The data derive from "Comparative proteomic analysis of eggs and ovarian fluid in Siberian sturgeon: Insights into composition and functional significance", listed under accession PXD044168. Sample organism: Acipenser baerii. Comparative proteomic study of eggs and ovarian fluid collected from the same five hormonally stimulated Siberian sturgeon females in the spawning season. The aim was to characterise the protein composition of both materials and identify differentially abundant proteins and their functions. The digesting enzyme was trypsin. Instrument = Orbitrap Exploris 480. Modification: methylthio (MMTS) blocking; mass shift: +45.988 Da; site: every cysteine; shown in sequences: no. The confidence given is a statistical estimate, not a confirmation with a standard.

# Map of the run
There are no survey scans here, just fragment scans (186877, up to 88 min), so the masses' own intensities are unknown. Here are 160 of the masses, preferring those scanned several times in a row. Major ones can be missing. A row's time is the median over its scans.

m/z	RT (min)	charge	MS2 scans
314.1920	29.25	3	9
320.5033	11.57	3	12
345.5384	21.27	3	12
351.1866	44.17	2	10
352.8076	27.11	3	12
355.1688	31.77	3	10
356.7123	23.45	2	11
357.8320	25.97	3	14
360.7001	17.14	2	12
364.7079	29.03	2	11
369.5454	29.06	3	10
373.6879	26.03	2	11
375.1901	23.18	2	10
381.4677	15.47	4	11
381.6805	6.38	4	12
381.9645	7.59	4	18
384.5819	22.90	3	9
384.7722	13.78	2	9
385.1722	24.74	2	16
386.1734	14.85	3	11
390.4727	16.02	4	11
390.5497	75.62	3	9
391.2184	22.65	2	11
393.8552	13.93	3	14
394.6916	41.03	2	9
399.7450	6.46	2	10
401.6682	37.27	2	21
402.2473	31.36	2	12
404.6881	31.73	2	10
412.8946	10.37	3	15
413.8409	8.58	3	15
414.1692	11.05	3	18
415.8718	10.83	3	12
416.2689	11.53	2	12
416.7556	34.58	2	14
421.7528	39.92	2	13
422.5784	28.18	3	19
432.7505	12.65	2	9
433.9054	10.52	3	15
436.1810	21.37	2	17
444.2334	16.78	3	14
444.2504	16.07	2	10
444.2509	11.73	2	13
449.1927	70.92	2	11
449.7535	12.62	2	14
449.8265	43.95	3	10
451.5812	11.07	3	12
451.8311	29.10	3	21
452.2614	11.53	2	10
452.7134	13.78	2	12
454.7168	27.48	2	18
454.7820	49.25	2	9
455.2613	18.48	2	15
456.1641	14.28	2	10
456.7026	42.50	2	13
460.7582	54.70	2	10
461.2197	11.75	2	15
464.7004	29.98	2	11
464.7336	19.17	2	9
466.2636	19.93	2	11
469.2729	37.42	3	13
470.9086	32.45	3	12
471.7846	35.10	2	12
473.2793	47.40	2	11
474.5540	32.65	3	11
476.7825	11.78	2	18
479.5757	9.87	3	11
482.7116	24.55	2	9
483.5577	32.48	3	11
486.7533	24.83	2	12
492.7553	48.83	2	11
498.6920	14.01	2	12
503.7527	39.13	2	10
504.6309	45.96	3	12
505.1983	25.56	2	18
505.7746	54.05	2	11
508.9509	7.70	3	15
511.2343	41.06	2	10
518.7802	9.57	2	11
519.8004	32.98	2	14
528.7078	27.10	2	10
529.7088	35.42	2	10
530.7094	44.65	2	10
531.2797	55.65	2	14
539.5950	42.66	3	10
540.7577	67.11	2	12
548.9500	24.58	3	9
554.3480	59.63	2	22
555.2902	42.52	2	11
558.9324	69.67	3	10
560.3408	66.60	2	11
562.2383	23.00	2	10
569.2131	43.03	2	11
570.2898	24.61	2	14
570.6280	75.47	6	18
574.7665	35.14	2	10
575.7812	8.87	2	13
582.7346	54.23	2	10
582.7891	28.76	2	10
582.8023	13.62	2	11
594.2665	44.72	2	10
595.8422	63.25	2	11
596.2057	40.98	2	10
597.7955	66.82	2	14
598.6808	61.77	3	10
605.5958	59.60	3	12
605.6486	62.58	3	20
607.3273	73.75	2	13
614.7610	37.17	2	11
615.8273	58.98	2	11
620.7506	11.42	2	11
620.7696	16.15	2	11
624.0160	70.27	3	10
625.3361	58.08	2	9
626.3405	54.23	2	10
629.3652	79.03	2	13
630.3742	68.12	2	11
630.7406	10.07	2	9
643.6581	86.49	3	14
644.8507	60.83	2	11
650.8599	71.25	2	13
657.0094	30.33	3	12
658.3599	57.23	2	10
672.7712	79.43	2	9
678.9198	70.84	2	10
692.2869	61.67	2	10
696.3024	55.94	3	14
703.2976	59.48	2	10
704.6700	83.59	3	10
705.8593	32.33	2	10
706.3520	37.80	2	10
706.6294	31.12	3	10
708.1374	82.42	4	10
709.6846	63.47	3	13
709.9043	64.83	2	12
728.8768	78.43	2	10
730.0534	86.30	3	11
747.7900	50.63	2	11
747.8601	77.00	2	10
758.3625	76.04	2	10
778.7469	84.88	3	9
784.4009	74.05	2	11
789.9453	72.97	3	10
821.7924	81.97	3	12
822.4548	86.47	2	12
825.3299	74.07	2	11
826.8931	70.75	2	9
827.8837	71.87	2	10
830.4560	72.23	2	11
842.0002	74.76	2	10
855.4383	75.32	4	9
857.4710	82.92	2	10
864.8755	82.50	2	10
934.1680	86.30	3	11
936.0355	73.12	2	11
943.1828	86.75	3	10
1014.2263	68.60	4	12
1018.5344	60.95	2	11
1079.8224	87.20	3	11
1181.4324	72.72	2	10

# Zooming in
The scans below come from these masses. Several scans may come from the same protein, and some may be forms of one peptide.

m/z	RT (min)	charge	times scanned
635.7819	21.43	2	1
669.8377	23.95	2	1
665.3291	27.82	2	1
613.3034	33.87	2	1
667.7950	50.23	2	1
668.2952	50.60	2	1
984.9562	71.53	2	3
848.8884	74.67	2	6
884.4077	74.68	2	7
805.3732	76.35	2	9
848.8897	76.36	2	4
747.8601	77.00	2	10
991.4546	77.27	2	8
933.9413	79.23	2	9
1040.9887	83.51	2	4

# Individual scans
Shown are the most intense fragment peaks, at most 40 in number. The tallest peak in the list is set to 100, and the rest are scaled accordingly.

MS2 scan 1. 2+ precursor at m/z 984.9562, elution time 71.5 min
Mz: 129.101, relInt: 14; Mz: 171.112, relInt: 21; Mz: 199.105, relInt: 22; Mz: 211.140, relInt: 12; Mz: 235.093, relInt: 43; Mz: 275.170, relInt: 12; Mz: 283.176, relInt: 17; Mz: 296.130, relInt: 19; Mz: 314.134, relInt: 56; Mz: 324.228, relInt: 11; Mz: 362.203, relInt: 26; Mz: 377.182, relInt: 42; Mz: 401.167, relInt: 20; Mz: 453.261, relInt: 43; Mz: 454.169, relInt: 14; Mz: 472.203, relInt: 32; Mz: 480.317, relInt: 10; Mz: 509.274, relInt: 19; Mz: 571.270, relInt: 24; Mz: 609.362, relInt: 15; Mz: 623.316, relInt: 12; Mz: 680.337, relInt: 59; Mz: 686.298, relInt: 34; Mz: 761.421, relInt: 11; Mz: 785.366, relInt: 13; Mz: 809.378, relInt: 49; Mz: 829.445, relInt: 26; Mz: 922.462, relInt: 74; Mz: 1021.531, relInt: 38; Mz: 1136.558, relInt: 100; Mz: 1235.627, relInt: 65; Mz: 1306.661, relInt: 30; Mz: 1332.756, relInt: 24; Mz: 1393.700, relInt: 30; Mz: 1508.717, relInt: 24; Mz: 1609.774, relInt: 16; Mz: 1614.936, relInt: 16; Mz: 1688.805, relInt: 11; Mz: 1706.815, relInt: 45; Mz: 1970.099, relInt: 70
Possible identities:
#1 CLPTDSAVDVLEGNFSQK | 99%
Matched peaks:
y10	1136.558
y8	922.462
y11	1235.627
y6	680.337
PTD internal	314.134
y7	809.378
y16	1706.815
a2	235.093
y9	1021.531
PTDSA internal	472.203
y13	1393.700
y12	1306.661
y3	362.203
PTDSAV internal	571.270
y14	1508.717
AV internal	171.112
PTDS internal	401.167
y4	509.274
y15	1609.774
y1-18	129.101
y5	623.316
y2	275.170
y16-18	1688.805

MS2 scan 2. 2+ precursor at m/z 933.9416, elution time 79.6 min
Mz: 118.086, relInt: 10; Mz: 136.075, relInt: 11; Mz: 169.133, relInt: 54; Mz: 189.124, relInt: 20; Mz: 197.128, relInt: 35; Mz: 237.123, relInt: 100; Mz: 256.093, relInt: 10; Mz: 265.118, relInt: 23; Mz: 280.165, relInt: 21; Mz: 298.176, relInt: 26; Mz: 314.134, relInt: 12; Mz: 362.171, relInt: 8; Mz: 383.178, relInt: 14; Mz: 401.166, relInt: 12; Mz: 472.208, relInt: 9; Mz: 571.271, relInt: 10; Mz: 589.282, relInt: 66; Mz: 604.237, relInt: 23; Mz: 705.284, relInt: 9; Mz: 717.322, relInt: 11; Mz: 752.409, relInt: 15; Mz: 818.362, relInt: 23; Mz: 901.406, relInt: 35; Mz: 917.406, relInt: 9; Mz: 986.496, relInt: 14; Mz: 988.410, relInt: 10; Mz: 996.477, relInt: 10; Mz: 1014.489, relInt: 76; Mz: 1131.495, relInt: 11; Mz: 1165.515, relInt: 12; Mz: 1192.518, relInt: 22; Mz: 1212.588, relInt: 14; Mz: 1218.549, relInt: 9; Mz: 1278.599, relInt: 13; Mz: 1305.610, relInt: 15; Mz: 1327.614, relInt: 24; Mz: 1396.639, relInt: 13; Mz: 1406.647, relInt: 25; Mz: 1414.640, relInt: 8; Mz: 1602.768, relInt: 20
Possible identities:
#1 TYPVTIGFHCLPTDSAV | 99%
Matched peaks:
a2	237.123
y6	589.282
PV-28 internal	169.133
PV internal	197.128
PVT internal	298.176
y13	1406.647
b2	265.118
y11	1192.518
PVT-18 internal	280.165
y15	1602.768
y2	189.124
y12	1305.610
b11	1278.599
PTDS internal	401.166
b10	1165.515
PTD internal	314.134
immonium Y	136.075
y9	988.410
y6-18	571.271
y1	118.086
b3	362.171

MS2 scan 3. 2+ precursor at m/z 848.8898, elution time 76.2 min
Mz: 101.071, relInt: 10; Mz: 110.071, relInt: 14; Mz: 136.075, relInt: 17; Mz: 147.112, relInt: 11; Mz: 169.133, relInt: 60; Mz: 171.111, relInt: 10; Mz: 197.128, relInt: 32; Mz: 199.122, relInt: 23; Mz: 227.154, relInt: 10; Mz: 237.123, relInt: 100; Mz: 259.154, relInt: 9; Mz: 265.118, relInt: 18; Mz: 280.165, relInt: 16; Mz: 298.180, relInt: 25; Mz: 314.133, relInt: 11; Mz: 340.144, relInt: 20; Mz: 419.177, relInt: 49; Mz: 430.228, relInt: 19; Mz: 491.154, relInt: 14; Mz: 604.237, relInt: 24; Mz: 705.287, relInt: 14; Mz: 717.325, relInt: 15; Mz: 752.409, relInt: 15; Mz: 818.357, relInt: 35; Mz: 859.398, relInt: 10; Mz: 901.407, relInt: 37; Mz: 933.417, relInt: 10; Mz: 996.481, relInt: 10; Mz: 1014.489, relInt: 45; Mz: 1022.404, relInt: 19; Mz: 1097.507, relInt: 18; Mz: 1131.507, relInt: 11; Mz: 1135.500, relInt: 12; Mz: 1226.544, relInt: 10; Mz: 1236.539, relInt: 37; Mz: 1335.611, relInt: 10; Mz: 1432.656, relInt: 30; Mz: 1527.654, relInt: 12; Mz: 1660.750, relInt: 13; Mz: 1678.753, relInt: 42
Compared with scan 2, the neutral mass is about 170.10 Da lighter. The peaks in common include that scan's b2. Moved by the same mass: scan 2's y6 to 419.177 (y4 here), y11 to 1022.404 (y9 here), y12 to 1135.500 (y10 here), y13 to 1236.539 (y11 here), y15 to 1432.656 (y13 here).
Possible identities:
#1 TYPVTIGFHCLPTDS | 90%
Matched peaks:
a2	237.123
y4	419.177
y11	1236.539
y13	1432.656
y9	1022.404
b2	265.118
immonium Y	136.075
immonium H	110.071
GFHC internal	491.154
y10	1135.500
PTD internal	314.133
y12	1335.611

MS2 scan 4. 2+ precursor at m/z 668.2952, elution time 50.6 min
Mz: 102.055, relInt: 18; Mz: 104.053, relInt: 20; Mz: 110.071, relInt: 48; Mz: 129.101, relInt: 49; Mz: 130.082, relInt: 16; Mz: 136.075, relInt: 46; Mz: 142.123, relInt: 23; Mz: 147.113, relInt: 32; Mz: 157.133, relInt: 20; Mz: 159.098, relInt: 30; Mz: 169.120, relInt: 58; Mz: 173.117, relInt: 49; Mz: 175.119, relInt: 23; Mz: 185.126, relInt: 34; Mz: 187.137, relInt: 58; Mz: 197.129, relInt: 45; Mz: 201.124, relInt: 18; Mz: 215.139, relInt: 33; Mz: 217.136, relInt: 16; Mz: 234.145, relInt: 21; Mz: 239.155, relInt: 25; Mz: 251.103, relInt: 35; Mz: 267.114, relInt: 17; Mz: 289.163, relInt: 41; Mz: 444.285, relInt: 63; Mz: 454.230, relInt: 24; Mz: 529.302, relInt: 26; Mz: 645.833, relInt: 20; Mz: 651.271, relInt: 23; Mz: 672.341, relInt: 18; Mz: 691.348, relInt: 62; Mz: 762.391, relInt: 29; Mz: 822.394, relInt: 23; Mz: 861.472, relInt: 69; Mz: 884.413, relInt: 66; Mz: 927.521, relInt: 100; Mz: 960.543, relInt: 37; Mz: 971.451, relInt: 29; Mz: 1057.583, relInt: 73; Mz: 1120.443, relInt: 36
Possible identities:
#1 LTCSPDFAYGSK as its M+1 isotope | 99%
Matched peaks:
y8	884.413
y1-18	129.101
immonium Y	136.075
b2-18	197.129
y10	1120.443
b2	215.139
y1	147.113
y9	971.451
y4	454.230
y2	234.145
y6	672.341

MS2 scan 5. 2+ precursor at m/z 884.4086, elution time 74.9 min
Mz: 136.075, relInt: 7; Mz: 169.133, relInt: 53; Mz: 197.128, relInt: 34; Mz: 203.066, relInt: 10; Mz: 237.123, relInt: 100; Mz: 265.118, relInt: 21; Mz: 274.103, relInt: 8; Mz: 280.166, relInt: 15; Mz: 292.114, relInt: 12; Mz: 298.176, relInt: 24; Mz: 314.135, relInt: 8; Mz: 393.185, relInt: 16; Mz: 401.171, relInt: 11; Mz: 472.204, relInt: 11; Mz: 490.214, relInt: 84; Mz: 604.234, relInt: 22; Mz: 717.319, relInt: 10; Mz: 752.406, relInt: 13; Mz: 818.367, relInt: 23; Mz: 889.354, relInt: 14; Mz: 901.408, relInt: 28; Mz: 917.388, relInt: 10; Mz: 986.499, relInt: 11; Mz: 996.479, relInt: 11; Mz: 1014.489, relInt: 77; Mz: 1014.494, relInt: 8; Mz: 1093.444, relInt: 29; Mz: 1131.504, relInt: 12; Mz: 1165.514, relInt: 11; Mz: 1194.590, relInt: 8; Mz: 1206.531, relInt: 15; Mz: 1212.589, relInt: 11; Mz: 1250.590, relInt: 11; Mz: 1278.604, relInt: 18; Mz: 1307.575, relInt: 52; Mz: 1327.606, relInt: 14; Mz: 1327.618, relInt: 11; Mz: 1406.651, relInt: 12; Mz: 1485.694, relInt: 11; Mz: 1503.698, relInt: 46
Against scan 3, the neutral mass is about 71.04 Da heavier. Shared peaks include that scan's b2. Shifted by that mass: scan 3's y4 to 490.214 (y5 here), y9 to 1093.444 (y10 here), y10 to 1206.531 (y11 here), y11 to 1307.575 (y12 here), y12 to 1406.651 (y13 here).
Possible identities:
#1 TYPVTIGFHCLPTDSA | 99%
Matched peaks:
a2	237.123
y5	490.214
PV-28 internal	169.133
y12	1307.575
y14	1503.698
PV internal	197.128
y10	1093.444
PVT internal	298.176
b2	265.118
b11	1278.604
PVT-18 internal	280.166
y11	1206.531
y8	889.354
y13	1406.651
y3	292.114
y14-18	1485.694
b10	1165.514
y5-18	472.204
DS internal	203.066
y3-18	274.103
PTD internal	314.135
immonium Y	136.075

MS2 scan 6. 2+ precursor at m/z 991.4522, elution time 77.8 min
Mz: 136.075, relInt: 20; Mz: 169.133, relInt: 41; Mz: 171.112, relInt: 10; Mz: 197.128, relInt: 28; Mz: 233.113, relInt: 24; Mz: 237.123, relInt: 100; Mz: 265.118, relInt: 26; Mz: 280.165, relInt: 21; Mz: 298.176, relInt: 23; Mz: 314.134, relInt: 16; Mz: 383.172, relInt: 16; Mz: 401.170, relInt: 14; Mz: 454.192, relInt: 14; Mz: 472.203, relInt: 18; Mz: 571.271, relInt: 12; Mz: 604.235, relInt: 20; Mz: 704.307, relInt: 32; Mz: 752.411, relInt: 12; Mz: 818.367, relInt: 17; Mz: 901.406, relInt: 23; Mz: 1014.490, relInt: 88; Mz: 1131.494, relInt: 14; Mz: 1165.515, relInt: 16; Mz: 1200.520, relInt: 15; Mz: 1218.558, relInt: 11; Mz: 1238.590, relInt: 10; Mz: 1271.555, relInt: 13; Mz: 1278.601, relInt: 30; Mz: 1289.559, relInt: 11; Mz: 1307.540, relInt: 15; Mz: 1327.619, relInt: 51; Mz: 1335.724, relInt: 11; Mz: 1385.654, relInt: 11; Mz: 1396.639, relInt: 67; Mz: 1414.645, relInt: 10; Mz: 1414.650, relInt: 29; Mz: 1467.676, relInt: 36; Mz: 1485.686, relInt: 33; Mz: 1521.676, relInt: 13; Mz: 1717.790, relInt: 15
Compared with scan 2, the neutral mass is about 115.02 Da heavier. The peaks in common include that scan's b2, b10 and b11. Shifted by that mass: that scan's y1 to 233.113 (y2 here), y6 to 704.307 (y7 here), y11 to 1307.540 (y12 here), y13 to 1521.676 (y14 here), y15 to 1717.790 (y16 here).
Possible identities:
#1 TYPVTIGFHCLPTDSAVD | 85%
Matched peaks:
a2	237.123
y7	704.307
b11	1278.601
b2	265.118
y2	233.113
PVT internal	298.176
PVT-18 internal	280.165
immonium Y	136.075
PTDSA internal	472.203
b10	1165.515
PTD internal	314.134
y16	1717.790
y12	1307.540
y14	1521.676
PTDSAV internal	571.271

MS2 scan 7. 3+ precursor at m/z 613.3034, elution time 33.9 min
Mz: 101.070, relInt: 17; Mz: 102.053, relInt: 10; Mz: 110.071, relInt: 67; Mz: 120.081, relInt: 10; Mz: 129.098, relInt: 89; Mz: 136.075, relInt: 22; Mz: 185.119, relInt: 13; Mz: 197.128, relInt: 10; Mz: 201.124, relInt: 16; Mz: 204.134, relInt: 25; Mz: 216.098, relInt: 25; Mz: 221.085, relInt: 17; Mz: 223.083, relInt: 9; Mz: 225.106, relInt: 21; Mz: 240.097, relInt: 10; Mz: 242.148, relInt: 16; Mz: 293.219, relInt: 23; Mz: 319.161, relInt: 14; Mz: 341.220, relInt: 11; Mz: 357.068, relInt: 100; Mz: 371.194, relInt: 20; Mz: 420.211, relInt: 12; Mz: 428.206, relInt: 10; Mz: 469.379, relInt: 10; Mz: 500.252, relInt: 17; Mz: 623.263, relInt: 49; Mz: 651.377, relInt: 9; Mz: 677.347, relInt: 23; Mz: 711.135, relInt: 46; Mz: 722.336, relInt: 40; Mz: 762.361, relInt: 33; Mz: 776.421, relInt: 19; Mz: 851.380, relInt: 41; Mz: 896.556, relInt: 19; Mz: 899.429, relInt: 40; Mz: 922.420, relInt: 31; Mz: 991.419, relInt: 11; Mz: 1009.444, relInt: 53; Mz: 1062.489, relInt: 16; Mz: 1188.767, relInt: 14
Possible identities:
#1 KGQTCVVHYVGSLTN[Deamidated]GK | 90%
Matched peaks:
immonium H	110.071
b8	899.429
b7	762.361
y2	204.134
y7	677.347
immonium Y	136.075
y8	776.421
immonium Q	101.070
b9	1062.489
y3	319.161
y4	420.211

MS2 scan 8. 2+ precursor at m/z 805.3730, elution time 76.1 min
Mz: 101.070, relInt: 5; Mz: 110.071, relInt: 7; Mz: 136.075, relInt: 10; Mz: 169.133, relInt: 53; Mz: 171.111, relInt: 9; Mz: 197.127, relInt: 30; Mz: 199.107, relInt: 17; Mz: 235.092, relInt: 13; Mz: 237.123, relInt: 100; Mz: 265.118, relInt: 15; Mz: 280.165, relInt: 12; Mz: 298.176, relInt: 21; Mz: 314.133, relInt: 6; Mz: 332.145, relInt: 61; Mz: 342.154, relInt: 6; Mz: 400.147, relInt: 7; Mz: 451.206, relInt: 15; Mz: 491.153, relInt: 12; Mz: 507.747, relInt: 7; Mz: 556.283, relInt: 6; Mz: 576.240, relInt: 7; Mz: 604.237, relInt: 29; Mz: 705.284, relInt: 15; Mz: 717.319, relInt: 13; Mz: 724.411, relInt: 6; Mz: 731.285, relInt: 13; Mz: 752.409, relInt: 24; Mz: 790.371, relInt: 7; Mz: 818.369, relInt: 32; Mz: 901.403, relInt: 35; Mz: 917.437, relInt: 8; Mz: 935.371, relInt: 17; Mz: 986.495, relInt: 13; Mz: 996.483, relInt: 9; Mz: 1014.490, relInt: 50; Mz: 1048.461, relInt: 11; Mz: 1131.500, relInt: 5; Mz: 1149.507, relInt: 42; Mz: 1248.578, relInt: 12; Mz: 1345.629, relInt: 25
Against scan 3, the neutral mass is about 87.03 Da lighter. Recurring here: that scan's b2. Moved by the same mass: that scan's y4 to 332.145 (y3 here), y9 to 935.371 (y8 here), y10 to 1048.461 (y9 here), y11 to 1149.507 (y10 here), y12 to 1248.578 (y11 here).
Possible identities:
#1 TYPVTIGFHCLPTD | 99%
Matched peaks:
a2	237.123
y3	332.145
PV-28 internal	169.133
y10	1149.507
PV internal	197.127
y12	1345.629
PVT internal	298.176
PT internal	199.107
y8	935.371
b2	265.118
y2	235.092
y6	731.285
PVT-18 internal	280.165
y11	1248.578
GFHC internal	491.153
y9	1048.461
immonium Y	136.075
IG internal	171.111
HCL internal	400.147
immonium H	110.071
GFH internal	342.154
y3-18	314.133
y10-18	1131.500

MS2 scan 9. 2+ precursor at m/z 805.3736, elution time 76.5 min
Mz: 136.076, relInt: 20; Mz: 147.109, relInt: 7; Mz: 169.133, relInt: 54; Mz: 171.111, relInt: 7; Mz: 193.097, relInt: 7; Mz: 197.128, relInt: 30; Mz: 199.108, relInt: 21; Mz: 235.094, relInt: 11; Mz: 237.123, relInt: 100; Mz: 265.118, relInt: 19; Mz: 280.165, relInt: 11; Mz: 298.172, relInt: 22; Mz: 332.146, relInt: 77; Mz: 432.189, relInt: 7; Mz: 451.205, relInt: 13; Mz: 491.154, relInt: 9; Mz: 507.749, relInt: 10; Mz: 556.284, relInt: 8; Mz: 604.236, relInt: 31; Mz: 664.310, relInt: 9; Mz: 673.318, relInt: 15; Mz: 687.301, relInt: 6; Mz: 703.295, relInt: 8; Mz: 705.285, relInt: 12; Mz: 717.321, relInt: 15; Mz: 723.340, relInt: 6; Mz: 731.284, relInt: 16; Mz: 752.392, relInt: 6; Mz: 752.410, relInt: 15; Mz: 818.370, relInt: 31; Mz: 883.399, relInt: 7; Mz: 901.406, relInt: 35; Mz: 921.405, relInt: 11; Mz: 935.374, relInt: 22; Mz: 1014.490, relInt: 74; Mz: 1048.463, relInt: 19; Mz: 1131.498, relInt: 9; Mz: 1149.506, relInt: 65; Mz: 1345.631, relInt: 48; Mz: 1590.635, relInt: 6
The same precursor as scan 8 and at about the same time. Shared peaks include scan 8's b2, y2, y3, y6, y8, y9, y10 and y12.
Possible identities:
#1 TYPVTIGFHCLPTD | 99%
Matched peaks:
a2	237.123
y3	332.146
y10	1149.506
PV-28 internal	169.133
y12	1345.631
PV internal	197.128
y8	935.374
PT internal	199.108
immonium Y	136.076
y9	1048.463
b2	265.118
y6	731.284
y12^2	673.318
y2	235.094
GFHC internal	491.154
y10-18	1131.498
y12-18^2	664.310
IG internal	171.111

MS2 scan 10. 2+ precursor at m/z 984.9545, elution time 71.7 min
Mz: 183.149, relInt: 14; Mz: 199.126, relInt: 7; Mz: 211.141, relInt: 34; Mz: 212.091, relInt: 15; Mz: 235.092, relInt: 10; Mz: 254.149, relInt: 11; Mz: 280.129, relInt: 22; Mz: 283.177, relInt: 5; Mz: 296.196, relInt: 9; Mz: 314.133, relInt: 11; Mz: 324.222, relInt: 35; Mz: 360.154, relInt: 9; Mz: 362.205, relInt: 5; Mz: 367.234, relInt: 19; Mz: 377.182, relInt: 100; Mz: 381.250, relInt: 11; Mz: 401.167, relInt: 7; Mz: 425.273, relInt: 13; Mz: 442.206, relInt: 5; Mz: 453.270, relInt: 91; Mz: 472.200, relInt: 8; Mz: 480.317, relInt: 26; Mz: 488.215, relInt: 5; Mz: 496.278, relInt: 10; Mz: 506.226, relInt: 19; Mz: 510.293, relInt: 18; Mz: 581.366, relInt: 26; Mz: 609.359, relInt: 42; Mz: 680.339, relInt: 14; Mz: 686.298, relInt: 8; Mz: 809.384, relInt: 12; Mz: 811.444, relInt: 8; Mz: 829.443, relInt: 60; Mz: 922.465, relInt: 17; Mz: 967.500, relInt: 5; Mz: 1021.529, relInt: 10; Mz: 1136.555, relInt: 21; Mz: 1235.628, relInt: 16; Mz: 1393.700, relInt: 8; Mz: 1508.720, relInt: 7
The same precursor as scan 1 and at about the same time. Recurring here: that scan's y6, y7, y8, y9, y10, y11, y13 and y14.
Possible identities:
#1 CLPTDSAVDVLEGNFSQK | 99%
Matched peaks:
y10	1136.555
y8	922.465
y11	1235.628
y6	680.339
y7	809.384
y9	1021.529
a2	235.092
y13	1393.700
y14	1508.720
y3	362.205

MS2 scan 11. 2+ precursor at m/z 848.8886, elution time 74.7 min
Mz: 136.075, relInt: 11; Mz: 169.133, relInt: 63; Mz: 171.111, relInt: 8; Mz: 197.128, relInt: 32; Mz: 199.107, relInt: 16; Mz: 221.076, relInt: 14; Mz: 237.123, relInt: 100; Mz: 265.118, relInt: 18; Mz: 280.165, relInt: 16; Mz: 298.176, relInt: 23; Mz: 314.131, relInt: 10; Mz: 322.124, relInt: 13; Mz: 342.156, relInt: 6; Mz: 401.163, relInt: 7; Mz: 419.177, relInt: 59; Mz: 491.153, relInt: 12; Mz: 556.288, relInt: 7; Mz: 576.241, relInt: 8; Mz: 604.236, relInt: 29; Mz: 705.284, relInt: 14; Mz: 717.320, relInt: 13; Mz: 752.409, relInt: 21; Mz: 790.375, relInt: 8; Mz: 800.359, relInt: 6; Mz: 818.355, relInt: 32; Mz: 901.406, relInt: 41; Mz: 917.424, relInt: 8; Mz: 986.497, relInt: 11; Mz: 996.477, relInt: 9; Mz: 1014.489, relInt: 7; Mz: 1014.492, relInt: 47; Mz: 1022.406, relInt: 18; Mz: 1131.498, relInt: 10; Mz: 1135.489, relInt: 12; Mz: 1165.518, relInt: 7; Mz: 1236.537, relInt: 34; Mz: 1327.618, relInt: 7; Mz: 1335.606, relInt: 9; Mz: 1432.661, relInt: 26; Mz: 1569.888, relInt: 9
Same precursor as scan 3, but 2 min earlier. Shared peaks include scan 3's b2, y4, y9, y10, y11, y12 and y13.
Possible identities:
#1 TYPVTIGFHCLPTDS | 99%
Matched peaks:
a2	237.123
PV-28 internal	169.133
y4	419.177
y11	1236.537
PV internal	197.128
y13	1432.661
PVT internal	298.176
b2	265.118
y9	1022.406
PT internal	199.107
PVT-18 internal	280.165
y2	221.076
y3	322.124
GFHC internal	491.153
y10	1135.489
immonium Y	136.075
y12	1335.606
IG internal	171.111
y4-18	401.163
b10	1165.518
GFH internal	342.156

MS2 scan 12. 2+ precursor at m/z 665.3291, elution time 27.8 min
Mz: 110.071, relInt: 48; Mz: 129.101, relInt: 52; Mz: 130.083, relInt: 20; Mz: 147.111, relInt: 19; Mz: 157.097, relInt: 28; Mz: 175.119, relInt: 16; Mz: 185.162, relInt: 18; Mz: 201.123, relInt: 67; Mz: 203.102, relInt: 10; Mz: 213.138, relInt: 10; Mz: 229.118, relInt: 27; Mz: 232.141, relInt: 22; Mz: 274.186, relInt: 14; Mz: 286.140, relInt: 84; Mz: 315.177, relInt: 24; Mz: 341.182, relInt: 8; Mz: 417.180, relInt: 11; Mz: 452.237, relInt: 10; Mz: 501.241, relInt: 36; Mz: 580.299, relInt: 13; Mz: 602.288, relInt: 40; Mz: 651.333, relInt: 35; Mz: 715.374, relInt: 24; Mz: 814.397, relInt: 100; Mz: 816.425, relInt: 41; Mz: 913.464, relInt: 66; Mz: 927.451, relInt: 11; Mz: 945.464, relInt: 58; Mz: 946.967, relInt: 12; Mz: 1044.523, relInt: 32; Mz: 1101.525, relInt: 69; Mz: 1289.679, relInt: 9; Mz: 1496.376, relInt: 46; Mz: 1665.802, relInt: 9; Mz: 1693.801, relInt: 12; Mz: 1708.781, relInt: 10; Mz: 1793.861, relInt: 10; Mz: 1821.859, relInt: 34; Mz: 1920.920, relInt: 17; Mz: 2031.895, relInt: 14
Possible identities:
#1 GVEVETITPGDGR | 90%
Matched peaks:
b3	286.140
y9	945.464
a2	129.101
y8	816.425
y6	602.288
y5	501.241
y10	1044.523
b2	157.097
y7	715.374
y2	232.141
y1	175.119
y9-18	927.451

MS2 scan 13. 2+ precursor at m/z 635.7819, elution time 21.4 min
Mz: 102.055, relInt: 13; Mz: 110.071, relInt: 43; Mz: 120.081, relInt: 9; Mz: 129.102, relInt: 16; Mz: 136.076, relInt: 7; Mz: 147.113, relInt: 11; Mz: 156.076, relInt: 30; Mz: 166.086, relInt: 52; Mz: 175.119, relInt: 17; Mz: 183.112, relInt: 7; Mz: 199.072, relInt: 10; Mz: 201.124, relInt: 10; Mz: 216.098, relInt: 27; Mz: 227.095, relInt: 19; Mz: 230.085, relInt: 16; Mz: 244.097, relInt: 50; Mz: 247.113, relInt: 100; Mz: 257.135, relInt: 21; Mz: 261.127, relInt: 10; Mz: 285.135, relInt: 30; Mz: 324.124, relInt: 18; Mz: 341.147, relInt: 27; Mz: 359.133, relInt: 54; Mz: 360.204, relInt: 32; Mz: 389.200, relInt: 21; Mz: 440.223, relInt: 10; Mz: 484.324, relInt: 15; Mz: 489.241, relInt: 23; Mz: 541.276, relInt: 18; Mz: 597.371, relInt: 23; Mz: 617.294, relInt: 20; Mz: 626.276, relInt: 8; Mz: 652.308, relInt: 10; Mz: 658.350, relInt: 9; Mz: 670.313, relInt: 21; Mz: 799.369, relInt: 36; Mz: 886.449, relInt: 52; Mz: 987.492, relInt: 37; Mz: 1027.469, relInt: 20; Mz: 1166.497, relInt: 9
Possible identities:
#1 NEDIEETVNAH | 99%
Matched peaks:
b2	244.097
immonium H	110.071
y7	799.369
y1	156.076
a2	216.098
y6	670.313
y9	1027.469
y5	541.276
y3-17	324.124
immonium E	102.055
y4	440.223
y6-18	652.308

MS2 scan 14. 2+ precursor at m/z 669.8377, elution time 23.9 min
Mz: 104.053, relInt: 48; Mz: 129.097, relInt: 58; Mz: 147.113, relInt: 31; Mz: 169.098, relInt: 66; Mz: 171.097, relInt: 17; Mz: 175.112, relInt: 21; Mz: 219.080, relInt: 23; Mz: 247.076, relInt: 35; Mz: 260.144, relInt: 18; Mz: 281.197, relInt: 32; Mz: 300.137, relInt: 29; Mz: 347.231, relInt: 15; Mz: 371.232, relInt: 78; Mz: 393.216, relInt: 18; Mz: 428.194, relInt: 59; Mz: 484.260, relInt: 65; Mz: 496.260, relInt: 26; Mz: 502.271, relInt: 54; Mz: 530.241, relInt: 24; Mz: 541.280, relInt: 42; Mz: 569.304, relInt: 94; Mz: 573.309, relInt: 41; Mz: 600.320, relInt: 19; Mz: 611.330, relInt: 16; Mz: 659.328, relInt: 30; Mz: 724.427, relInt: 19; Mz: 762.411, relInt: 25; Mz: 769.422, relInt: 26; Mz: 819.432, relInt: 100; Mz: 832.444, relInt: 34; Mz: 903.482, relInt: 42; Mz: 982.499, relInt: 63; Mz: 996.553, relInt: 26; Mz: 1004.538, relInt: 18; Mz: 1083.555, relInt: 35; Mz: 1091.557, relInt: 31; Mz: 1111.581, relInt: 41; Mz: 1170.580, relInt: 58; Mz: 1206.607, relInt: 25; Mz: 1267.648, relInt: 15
Possible identities:
#1 APSTYGGGLSVSSR | 90%
Matched peaks:
y9	819.432
b2	169.098
y10	982.499
y12	1170.580
y11	1083.555
y8	762.411
y13	1267.648
Likely interfering peptide: MDSTANEIETVK, 2+, precursor 669.32. Ions: y1 147.113, b2 247.076, y3 347.231, y7 832.444, y8 903.482, y10 1091.557

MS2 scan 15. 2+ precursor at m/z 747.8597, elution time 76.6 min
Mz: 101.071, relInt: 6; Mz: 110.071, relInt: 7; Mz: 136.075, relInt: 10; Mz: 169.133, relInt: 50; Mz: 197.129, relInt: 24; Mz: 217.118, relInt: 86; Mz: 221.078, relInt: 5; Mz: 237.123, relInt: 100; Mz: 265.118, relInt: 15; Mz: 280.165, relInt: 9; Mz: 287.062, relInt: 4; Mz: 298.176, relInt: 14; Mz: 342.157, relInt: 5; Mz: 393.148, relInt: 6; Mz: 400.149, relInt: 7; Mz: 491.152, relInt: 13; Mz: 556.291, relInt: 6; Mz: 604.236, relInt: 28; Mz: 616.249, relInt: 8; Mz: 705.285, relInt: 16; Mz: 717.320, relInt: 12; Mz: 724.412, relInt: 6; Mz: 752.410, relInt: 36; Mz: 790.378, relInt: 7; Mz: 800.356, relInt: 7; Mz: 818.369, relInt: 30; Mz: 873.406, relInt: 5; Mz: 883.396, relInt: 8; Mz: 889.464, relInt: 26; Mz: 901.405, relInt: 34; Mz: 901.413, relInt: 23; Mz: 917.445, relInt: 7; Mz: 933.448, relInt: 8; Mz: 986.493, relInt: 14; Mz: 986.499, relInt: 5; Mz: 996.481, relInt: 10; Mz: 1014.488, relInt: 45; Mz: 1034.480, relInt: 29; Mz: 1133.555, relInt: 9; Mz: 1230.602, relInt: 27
Relative to scan 8, the neutral mass is about 115.03 Da lighter. The peaks in common include scan 8's b2. Shifted by that mass: that scan's y3 to 217.118 (y2 here), y10 to 1034.480 (y9 here), y11 to 1133.555 (y10 here), y12 to 1230.602 (y11 here).
Possible identities:
#1 TYPVTIGFHCLPT | 99%
Matched peaks:
a2	237.123
y2	217.118
y9	1034.480
y11	1230.602
b2	265.118
PVT internal	298.176
GFHC internal	491.152
immonium Y	136.075
PVT-18 internal	280.165
y10	1133.555
HCL internal	400.149
immonium H	110.071
GFH internal	342.157

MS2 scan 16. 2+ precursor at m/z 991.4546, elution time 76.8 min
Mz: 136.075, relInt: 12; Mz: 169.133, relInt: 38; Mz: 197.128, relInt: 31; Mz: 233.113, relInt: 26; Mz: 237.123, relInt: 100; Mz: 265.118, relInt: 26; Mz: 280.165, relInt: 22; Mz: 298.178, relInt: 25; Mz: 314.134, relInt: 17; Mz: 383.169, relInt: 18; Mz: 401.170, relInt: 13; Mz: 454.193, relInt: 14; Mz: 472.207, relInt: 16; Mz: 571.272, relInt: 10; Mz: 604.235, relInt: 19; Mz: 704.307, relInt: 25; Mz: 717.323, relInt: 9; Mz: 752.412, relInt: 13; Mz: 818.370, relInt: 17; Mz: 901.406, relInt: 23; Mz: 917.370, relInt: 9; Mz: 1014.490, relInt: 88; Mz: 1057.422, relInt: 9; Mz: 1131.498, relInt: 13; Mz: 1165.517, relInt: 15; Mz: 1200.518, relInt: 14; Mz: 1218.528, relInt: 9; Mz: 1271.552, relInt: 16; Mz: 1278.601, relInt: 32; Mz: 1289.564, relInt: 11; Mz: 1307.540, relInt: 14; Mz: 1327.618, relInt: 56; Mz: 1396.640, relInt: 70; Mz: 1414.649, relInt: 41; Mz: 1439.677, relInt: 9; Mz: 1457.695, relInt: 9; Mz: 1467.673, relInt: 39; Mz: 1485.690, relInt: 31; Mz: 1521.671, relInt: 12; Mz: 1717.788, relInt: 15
The same precursor as scan 6. The peaks in common include scan 6's b2, b10, b11, y2, y7, y12, y14 and y16.
Possible identities:
#1 TYPVTIGFHCLPTDSAVD | 90%
Matched peaks:
a2	237.123
b11	1278.601
y2	233.113
b2	265.118
PVT internal	298.178
y7	704.307
PVT-18 internal	280.165
PTD internal	314.134
PTDSA internal	472.207
b10	1165.517
y16	1717.788
y12	1307.540
PTDS internal	401.170
y14	1521.671
immonium Y	136.075
PTDSAV internal	571.272

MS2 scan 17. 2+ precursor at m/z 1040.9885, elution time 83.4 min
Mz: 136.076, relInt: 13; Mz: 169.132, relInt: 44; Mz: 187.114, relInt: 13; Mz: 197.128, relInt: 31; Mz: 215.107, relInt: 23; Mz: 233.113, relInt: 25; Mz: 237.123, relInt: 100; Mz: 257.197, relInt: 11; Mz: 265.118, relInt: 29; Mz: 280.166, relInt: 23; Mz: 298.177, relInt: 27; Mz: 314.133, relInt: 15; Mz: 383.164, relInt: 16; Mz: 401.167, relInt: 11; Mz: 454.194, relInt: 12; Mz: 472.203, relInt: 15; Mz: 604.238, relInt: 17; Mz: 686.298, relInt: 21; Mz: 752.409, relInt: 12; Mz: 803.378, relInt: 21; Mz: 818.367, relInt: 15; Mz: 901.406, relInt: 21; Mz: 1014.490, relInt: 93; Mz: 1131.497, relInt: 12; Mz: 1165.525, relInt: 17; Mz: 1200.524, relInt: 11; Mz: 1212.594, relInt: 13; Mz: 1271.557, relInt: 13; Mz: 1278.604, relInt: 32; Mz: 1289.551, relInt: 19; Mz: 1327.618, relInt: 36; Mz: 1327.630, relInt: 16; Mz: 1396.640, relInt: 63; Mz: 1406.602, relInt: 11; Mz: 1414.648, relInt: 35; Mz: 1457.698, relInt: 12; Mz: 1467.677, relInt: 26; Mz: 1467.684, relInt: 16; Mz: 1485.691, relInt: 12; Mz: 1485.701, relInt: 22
Relative to scan 16, this peptide measures about 99.07 Da heavier. Shared peaks include that scan's b2, b10 and b11. Moved by the same mass: scan 16's y7 to 803.378 (y8 here), y12 to 1406.602 (y13 here).
Possible identities:
#1 TYPVTIGFHCLPTDSAVDV | 85%
Matched peaks:
a2	237.123
b11	1278.604
b2	265.118
PVT internal	298.177
y2	233.113
PVT-18 internal	280.166
y8	803.378
b10	1165.525
PTDSA internal	472.203
PTD internal	314.133
immonium Y	136.076
PTDS internal	401.167
y13	1406.602

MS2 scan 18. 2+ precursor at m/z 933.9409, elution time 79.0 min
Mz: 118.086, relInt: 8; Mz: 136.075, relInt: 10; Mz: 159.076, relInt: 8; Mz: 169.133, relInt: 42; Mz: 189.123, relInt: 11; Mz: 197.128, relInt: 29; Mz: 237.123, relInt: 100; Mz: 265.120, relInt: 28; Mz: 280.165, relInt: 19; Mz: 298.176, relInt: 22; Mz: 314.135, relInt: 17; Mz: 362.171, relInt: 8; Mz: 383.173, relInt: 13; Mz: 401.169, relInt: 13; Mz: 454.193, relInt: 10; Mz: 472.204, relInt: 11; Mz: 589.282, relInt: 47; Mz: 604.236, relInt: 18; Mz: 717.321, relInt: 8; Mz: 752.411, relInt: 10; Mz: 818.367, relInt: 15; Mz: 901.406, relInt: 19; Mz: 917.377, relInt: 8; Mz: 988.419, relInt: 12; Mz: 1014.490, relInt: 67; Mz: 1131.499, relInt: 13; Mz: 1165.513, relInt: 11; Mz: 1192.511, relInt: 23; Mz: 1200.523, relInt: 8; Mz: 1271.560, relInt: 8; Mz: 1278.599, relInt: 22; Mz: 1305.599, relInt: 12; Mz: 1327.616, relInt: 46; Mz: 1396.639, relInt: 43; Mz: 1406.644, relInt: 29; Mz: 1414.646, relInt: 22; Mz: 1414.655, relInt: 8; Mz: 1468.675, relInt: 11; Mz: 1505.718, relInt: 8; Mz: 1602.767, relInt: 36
The same precursor as scan 2. Recurring here: scan 2's y1, y2, y6, y9, y11, y12, y13 and y15.
Possible identities:
#1 TYPVTIGFHCLPTDSAV | 99%
Matched peaks:
a2	237.123
y6	589.282
PV-28 internal	169.133
y15	1602.767
PV internal	197.128
y13	1406.644
b2	265.120
y11	1192.511
b11	1278.599
PVT internal	298.176
PVT-18 internal	280.165
PTD internal	314.135
PTDS internal	401.169
y9	988.419
y12	1305.599
y2	189.123
PTDSA internal	472.204
b10	1165.513
immonium Y	136.075
SA internal	159.076
y1	118.086
b3	362.171
y14	1505.718

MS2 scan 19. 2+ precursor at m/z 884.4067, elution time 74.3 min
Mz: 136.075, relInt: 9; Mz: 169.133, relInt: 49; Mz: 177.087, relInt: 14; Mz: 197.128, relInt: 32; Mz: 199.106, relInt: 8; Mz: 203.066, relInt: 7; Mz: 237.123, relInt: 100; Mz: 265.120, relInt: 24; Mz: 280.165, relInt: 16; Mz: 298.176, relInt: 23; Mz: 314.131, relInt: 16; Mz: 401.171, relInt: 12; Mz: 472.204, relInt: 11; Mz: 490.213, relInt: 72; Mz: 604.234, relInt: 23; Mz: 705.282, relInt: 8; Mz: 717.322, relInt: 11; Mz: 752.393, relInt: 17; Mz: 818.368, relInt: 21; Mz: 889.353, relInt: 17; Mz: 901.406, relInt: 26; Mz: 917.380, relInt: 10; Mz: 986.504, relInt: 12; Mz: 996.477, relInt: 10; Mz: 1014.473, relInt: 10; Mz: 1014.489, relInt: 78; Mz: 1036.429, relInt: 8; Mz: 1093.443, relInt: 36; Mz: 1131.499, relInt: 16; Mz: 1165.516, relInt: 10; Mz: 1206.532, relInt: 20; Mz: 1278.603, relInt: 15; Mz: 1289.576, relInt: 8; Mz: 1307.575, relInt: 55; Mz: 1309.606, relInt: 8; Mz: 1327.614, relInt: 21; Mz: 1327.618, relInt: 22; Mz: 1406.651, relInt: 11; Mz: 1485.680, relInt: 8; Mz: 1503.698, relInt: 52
The same precursor as scan 5. Shared peaks include scan 5's b11, y5, y8, y10, y11, y12, y13 and y14.
Possible identities:
#1 TYPVTIGFHCLPTDSA | 99%
Matched peaks:
a2	237.123
y5	490.213
y12	1307.575
y14	1503.698
PV-28 internal	169.133
y10	1093.443
PV internal	197.128
b2	265.120
PVT internal	298.176
y11	1206.532
y8	889.353
PVT-18 internal	280.165
b11	1278.603
y2	177.087
y13	1406.651
y5-18	472.204
b10	1165.516
immonium Y	136.075
y14-18	1485.680
PT internal	199.106
y12-18	1289.576
y9	1036.429
DS internal	203.066

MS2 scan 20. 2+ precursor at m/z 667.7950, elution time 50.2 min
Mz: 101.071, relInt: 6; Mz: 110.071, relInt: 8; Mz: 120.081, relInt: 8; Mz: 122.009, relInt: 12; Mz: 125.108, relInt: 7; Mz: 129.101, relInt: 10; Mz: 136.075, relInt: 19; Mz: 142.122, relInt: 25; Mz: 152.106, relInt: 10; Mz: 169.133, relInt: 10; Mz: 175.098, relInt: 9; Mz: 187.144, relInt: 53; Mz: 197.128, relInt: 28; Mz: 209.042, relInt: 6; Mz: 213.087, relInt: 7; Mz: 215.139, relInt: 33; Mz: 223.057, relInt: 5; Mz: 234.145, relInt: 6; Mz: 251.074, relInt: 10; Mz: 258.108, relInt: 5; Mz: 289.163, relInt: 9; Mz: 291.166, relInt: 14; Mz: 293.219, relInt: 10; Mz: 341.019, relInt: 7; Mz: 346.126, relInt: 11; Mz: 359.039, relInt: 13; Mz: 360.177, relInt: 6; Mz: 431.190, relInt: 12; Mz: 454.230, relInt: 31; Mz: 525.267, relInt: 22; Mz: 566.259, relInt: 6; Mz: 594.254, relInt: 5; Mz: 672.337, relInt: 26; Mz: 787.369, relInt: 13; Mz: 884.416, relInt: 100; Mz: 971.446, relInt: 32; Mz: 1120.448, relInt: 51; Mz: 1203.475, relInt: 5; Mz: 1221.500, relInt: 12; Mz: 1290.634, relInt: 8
Possible identities:
#1 LTCSPDFAYGSK | 90%
Matched peaks:
y8	884.416
a2	187.144
y10	1120.448
b2	215.139
y9	971.446
y4	454.230
b2-18	197.128
y6	672.337
y5	525.267
immonium Y	136.075
y3	291.166
y7	787.369
y11	1221.500
PDFA internal	431.190
b3-18	346.126
y1-18	129.101
immonium F	120.081
PD internal	213.087
y2	234.145
y11-18	1203.475
PDFAY internal	594.254

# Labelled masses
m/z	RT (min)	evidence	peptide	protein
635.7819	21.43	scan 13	NEDIEETVNAH	Vitellogenin-like (A0AAD8G1Q3)
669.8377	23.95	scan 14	APSTYGGGLSVSSR	KRT16 of Homo sapiens (or a close relative), a contaminant
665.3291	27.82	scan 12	GVEVETITPGDGR	fkbp1a
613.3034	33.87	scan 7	KGQTCVVHYVGSLTN[Deamidated]GK	fkbp1a
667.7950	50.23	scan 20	LTCSPDFAYGSK	fkbp1a
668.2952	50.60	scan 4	LTCSPDFAYGSK as its M+1 isotope	fkbp1a
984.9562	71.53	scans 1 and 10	CLPTDSAVDVLEGNFSQK	Vitellogenin-like (A0AAD8G1Q3)
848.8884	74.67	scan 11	TYPVTIGFHCLPTDS	Vitellogenin-like (A0AAD8G1Q3)
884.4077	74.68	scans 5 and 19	TYPVTIGFHCLPTDSA	Vitellogenin-like (A0AAD8G1Q3)
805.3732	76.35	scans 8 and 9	TYPVTIGFHCLPTD	Vitellogenin-like (A0AAD8G1Q3)
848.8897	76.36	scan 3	TYPVTIGFHCLPTDS	Vitellogenin-like (A0AAD8G1Q3)
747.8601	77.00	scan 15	TYPVTIGFHCLPT	Vitellogenin-like (A0AAD8G1Q3)
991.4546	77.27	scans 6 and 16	TYPVTIGFHCLPTDSAVD	Vitellogenin-like (A0AAD8G1Q3)
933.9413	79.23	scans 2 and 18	TYPVTIGFHCLPTDSAV	Vitellogenin-like (A0AAD8G1Q3)
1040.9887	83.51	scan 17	TYPVTIGFHCLPTDSAVDV	Vitellogenin-like (A0AAD8G1Q3)

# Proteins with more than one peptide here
- Scans 1, 2, 3, 5, 6, 8, 9, 10, 11, 13, 15, 16, 17, 18 and 19: 9 peptides of Vitellogenin-like (AOXY_G13922, A0AAD8G1Q3, Acipenser oxyrinchus). These scans cover residues 1702-1739 of its 1749 residues.
- Scans 4, 7, 12 and 20: 3 peptides of peptidylprolyl isomerase (fkbp1a, A0AAD8CW47, Acipenser oxyrinchus). These scans cover residues 115-127, 132-148 and 188-199 of its 229 residues.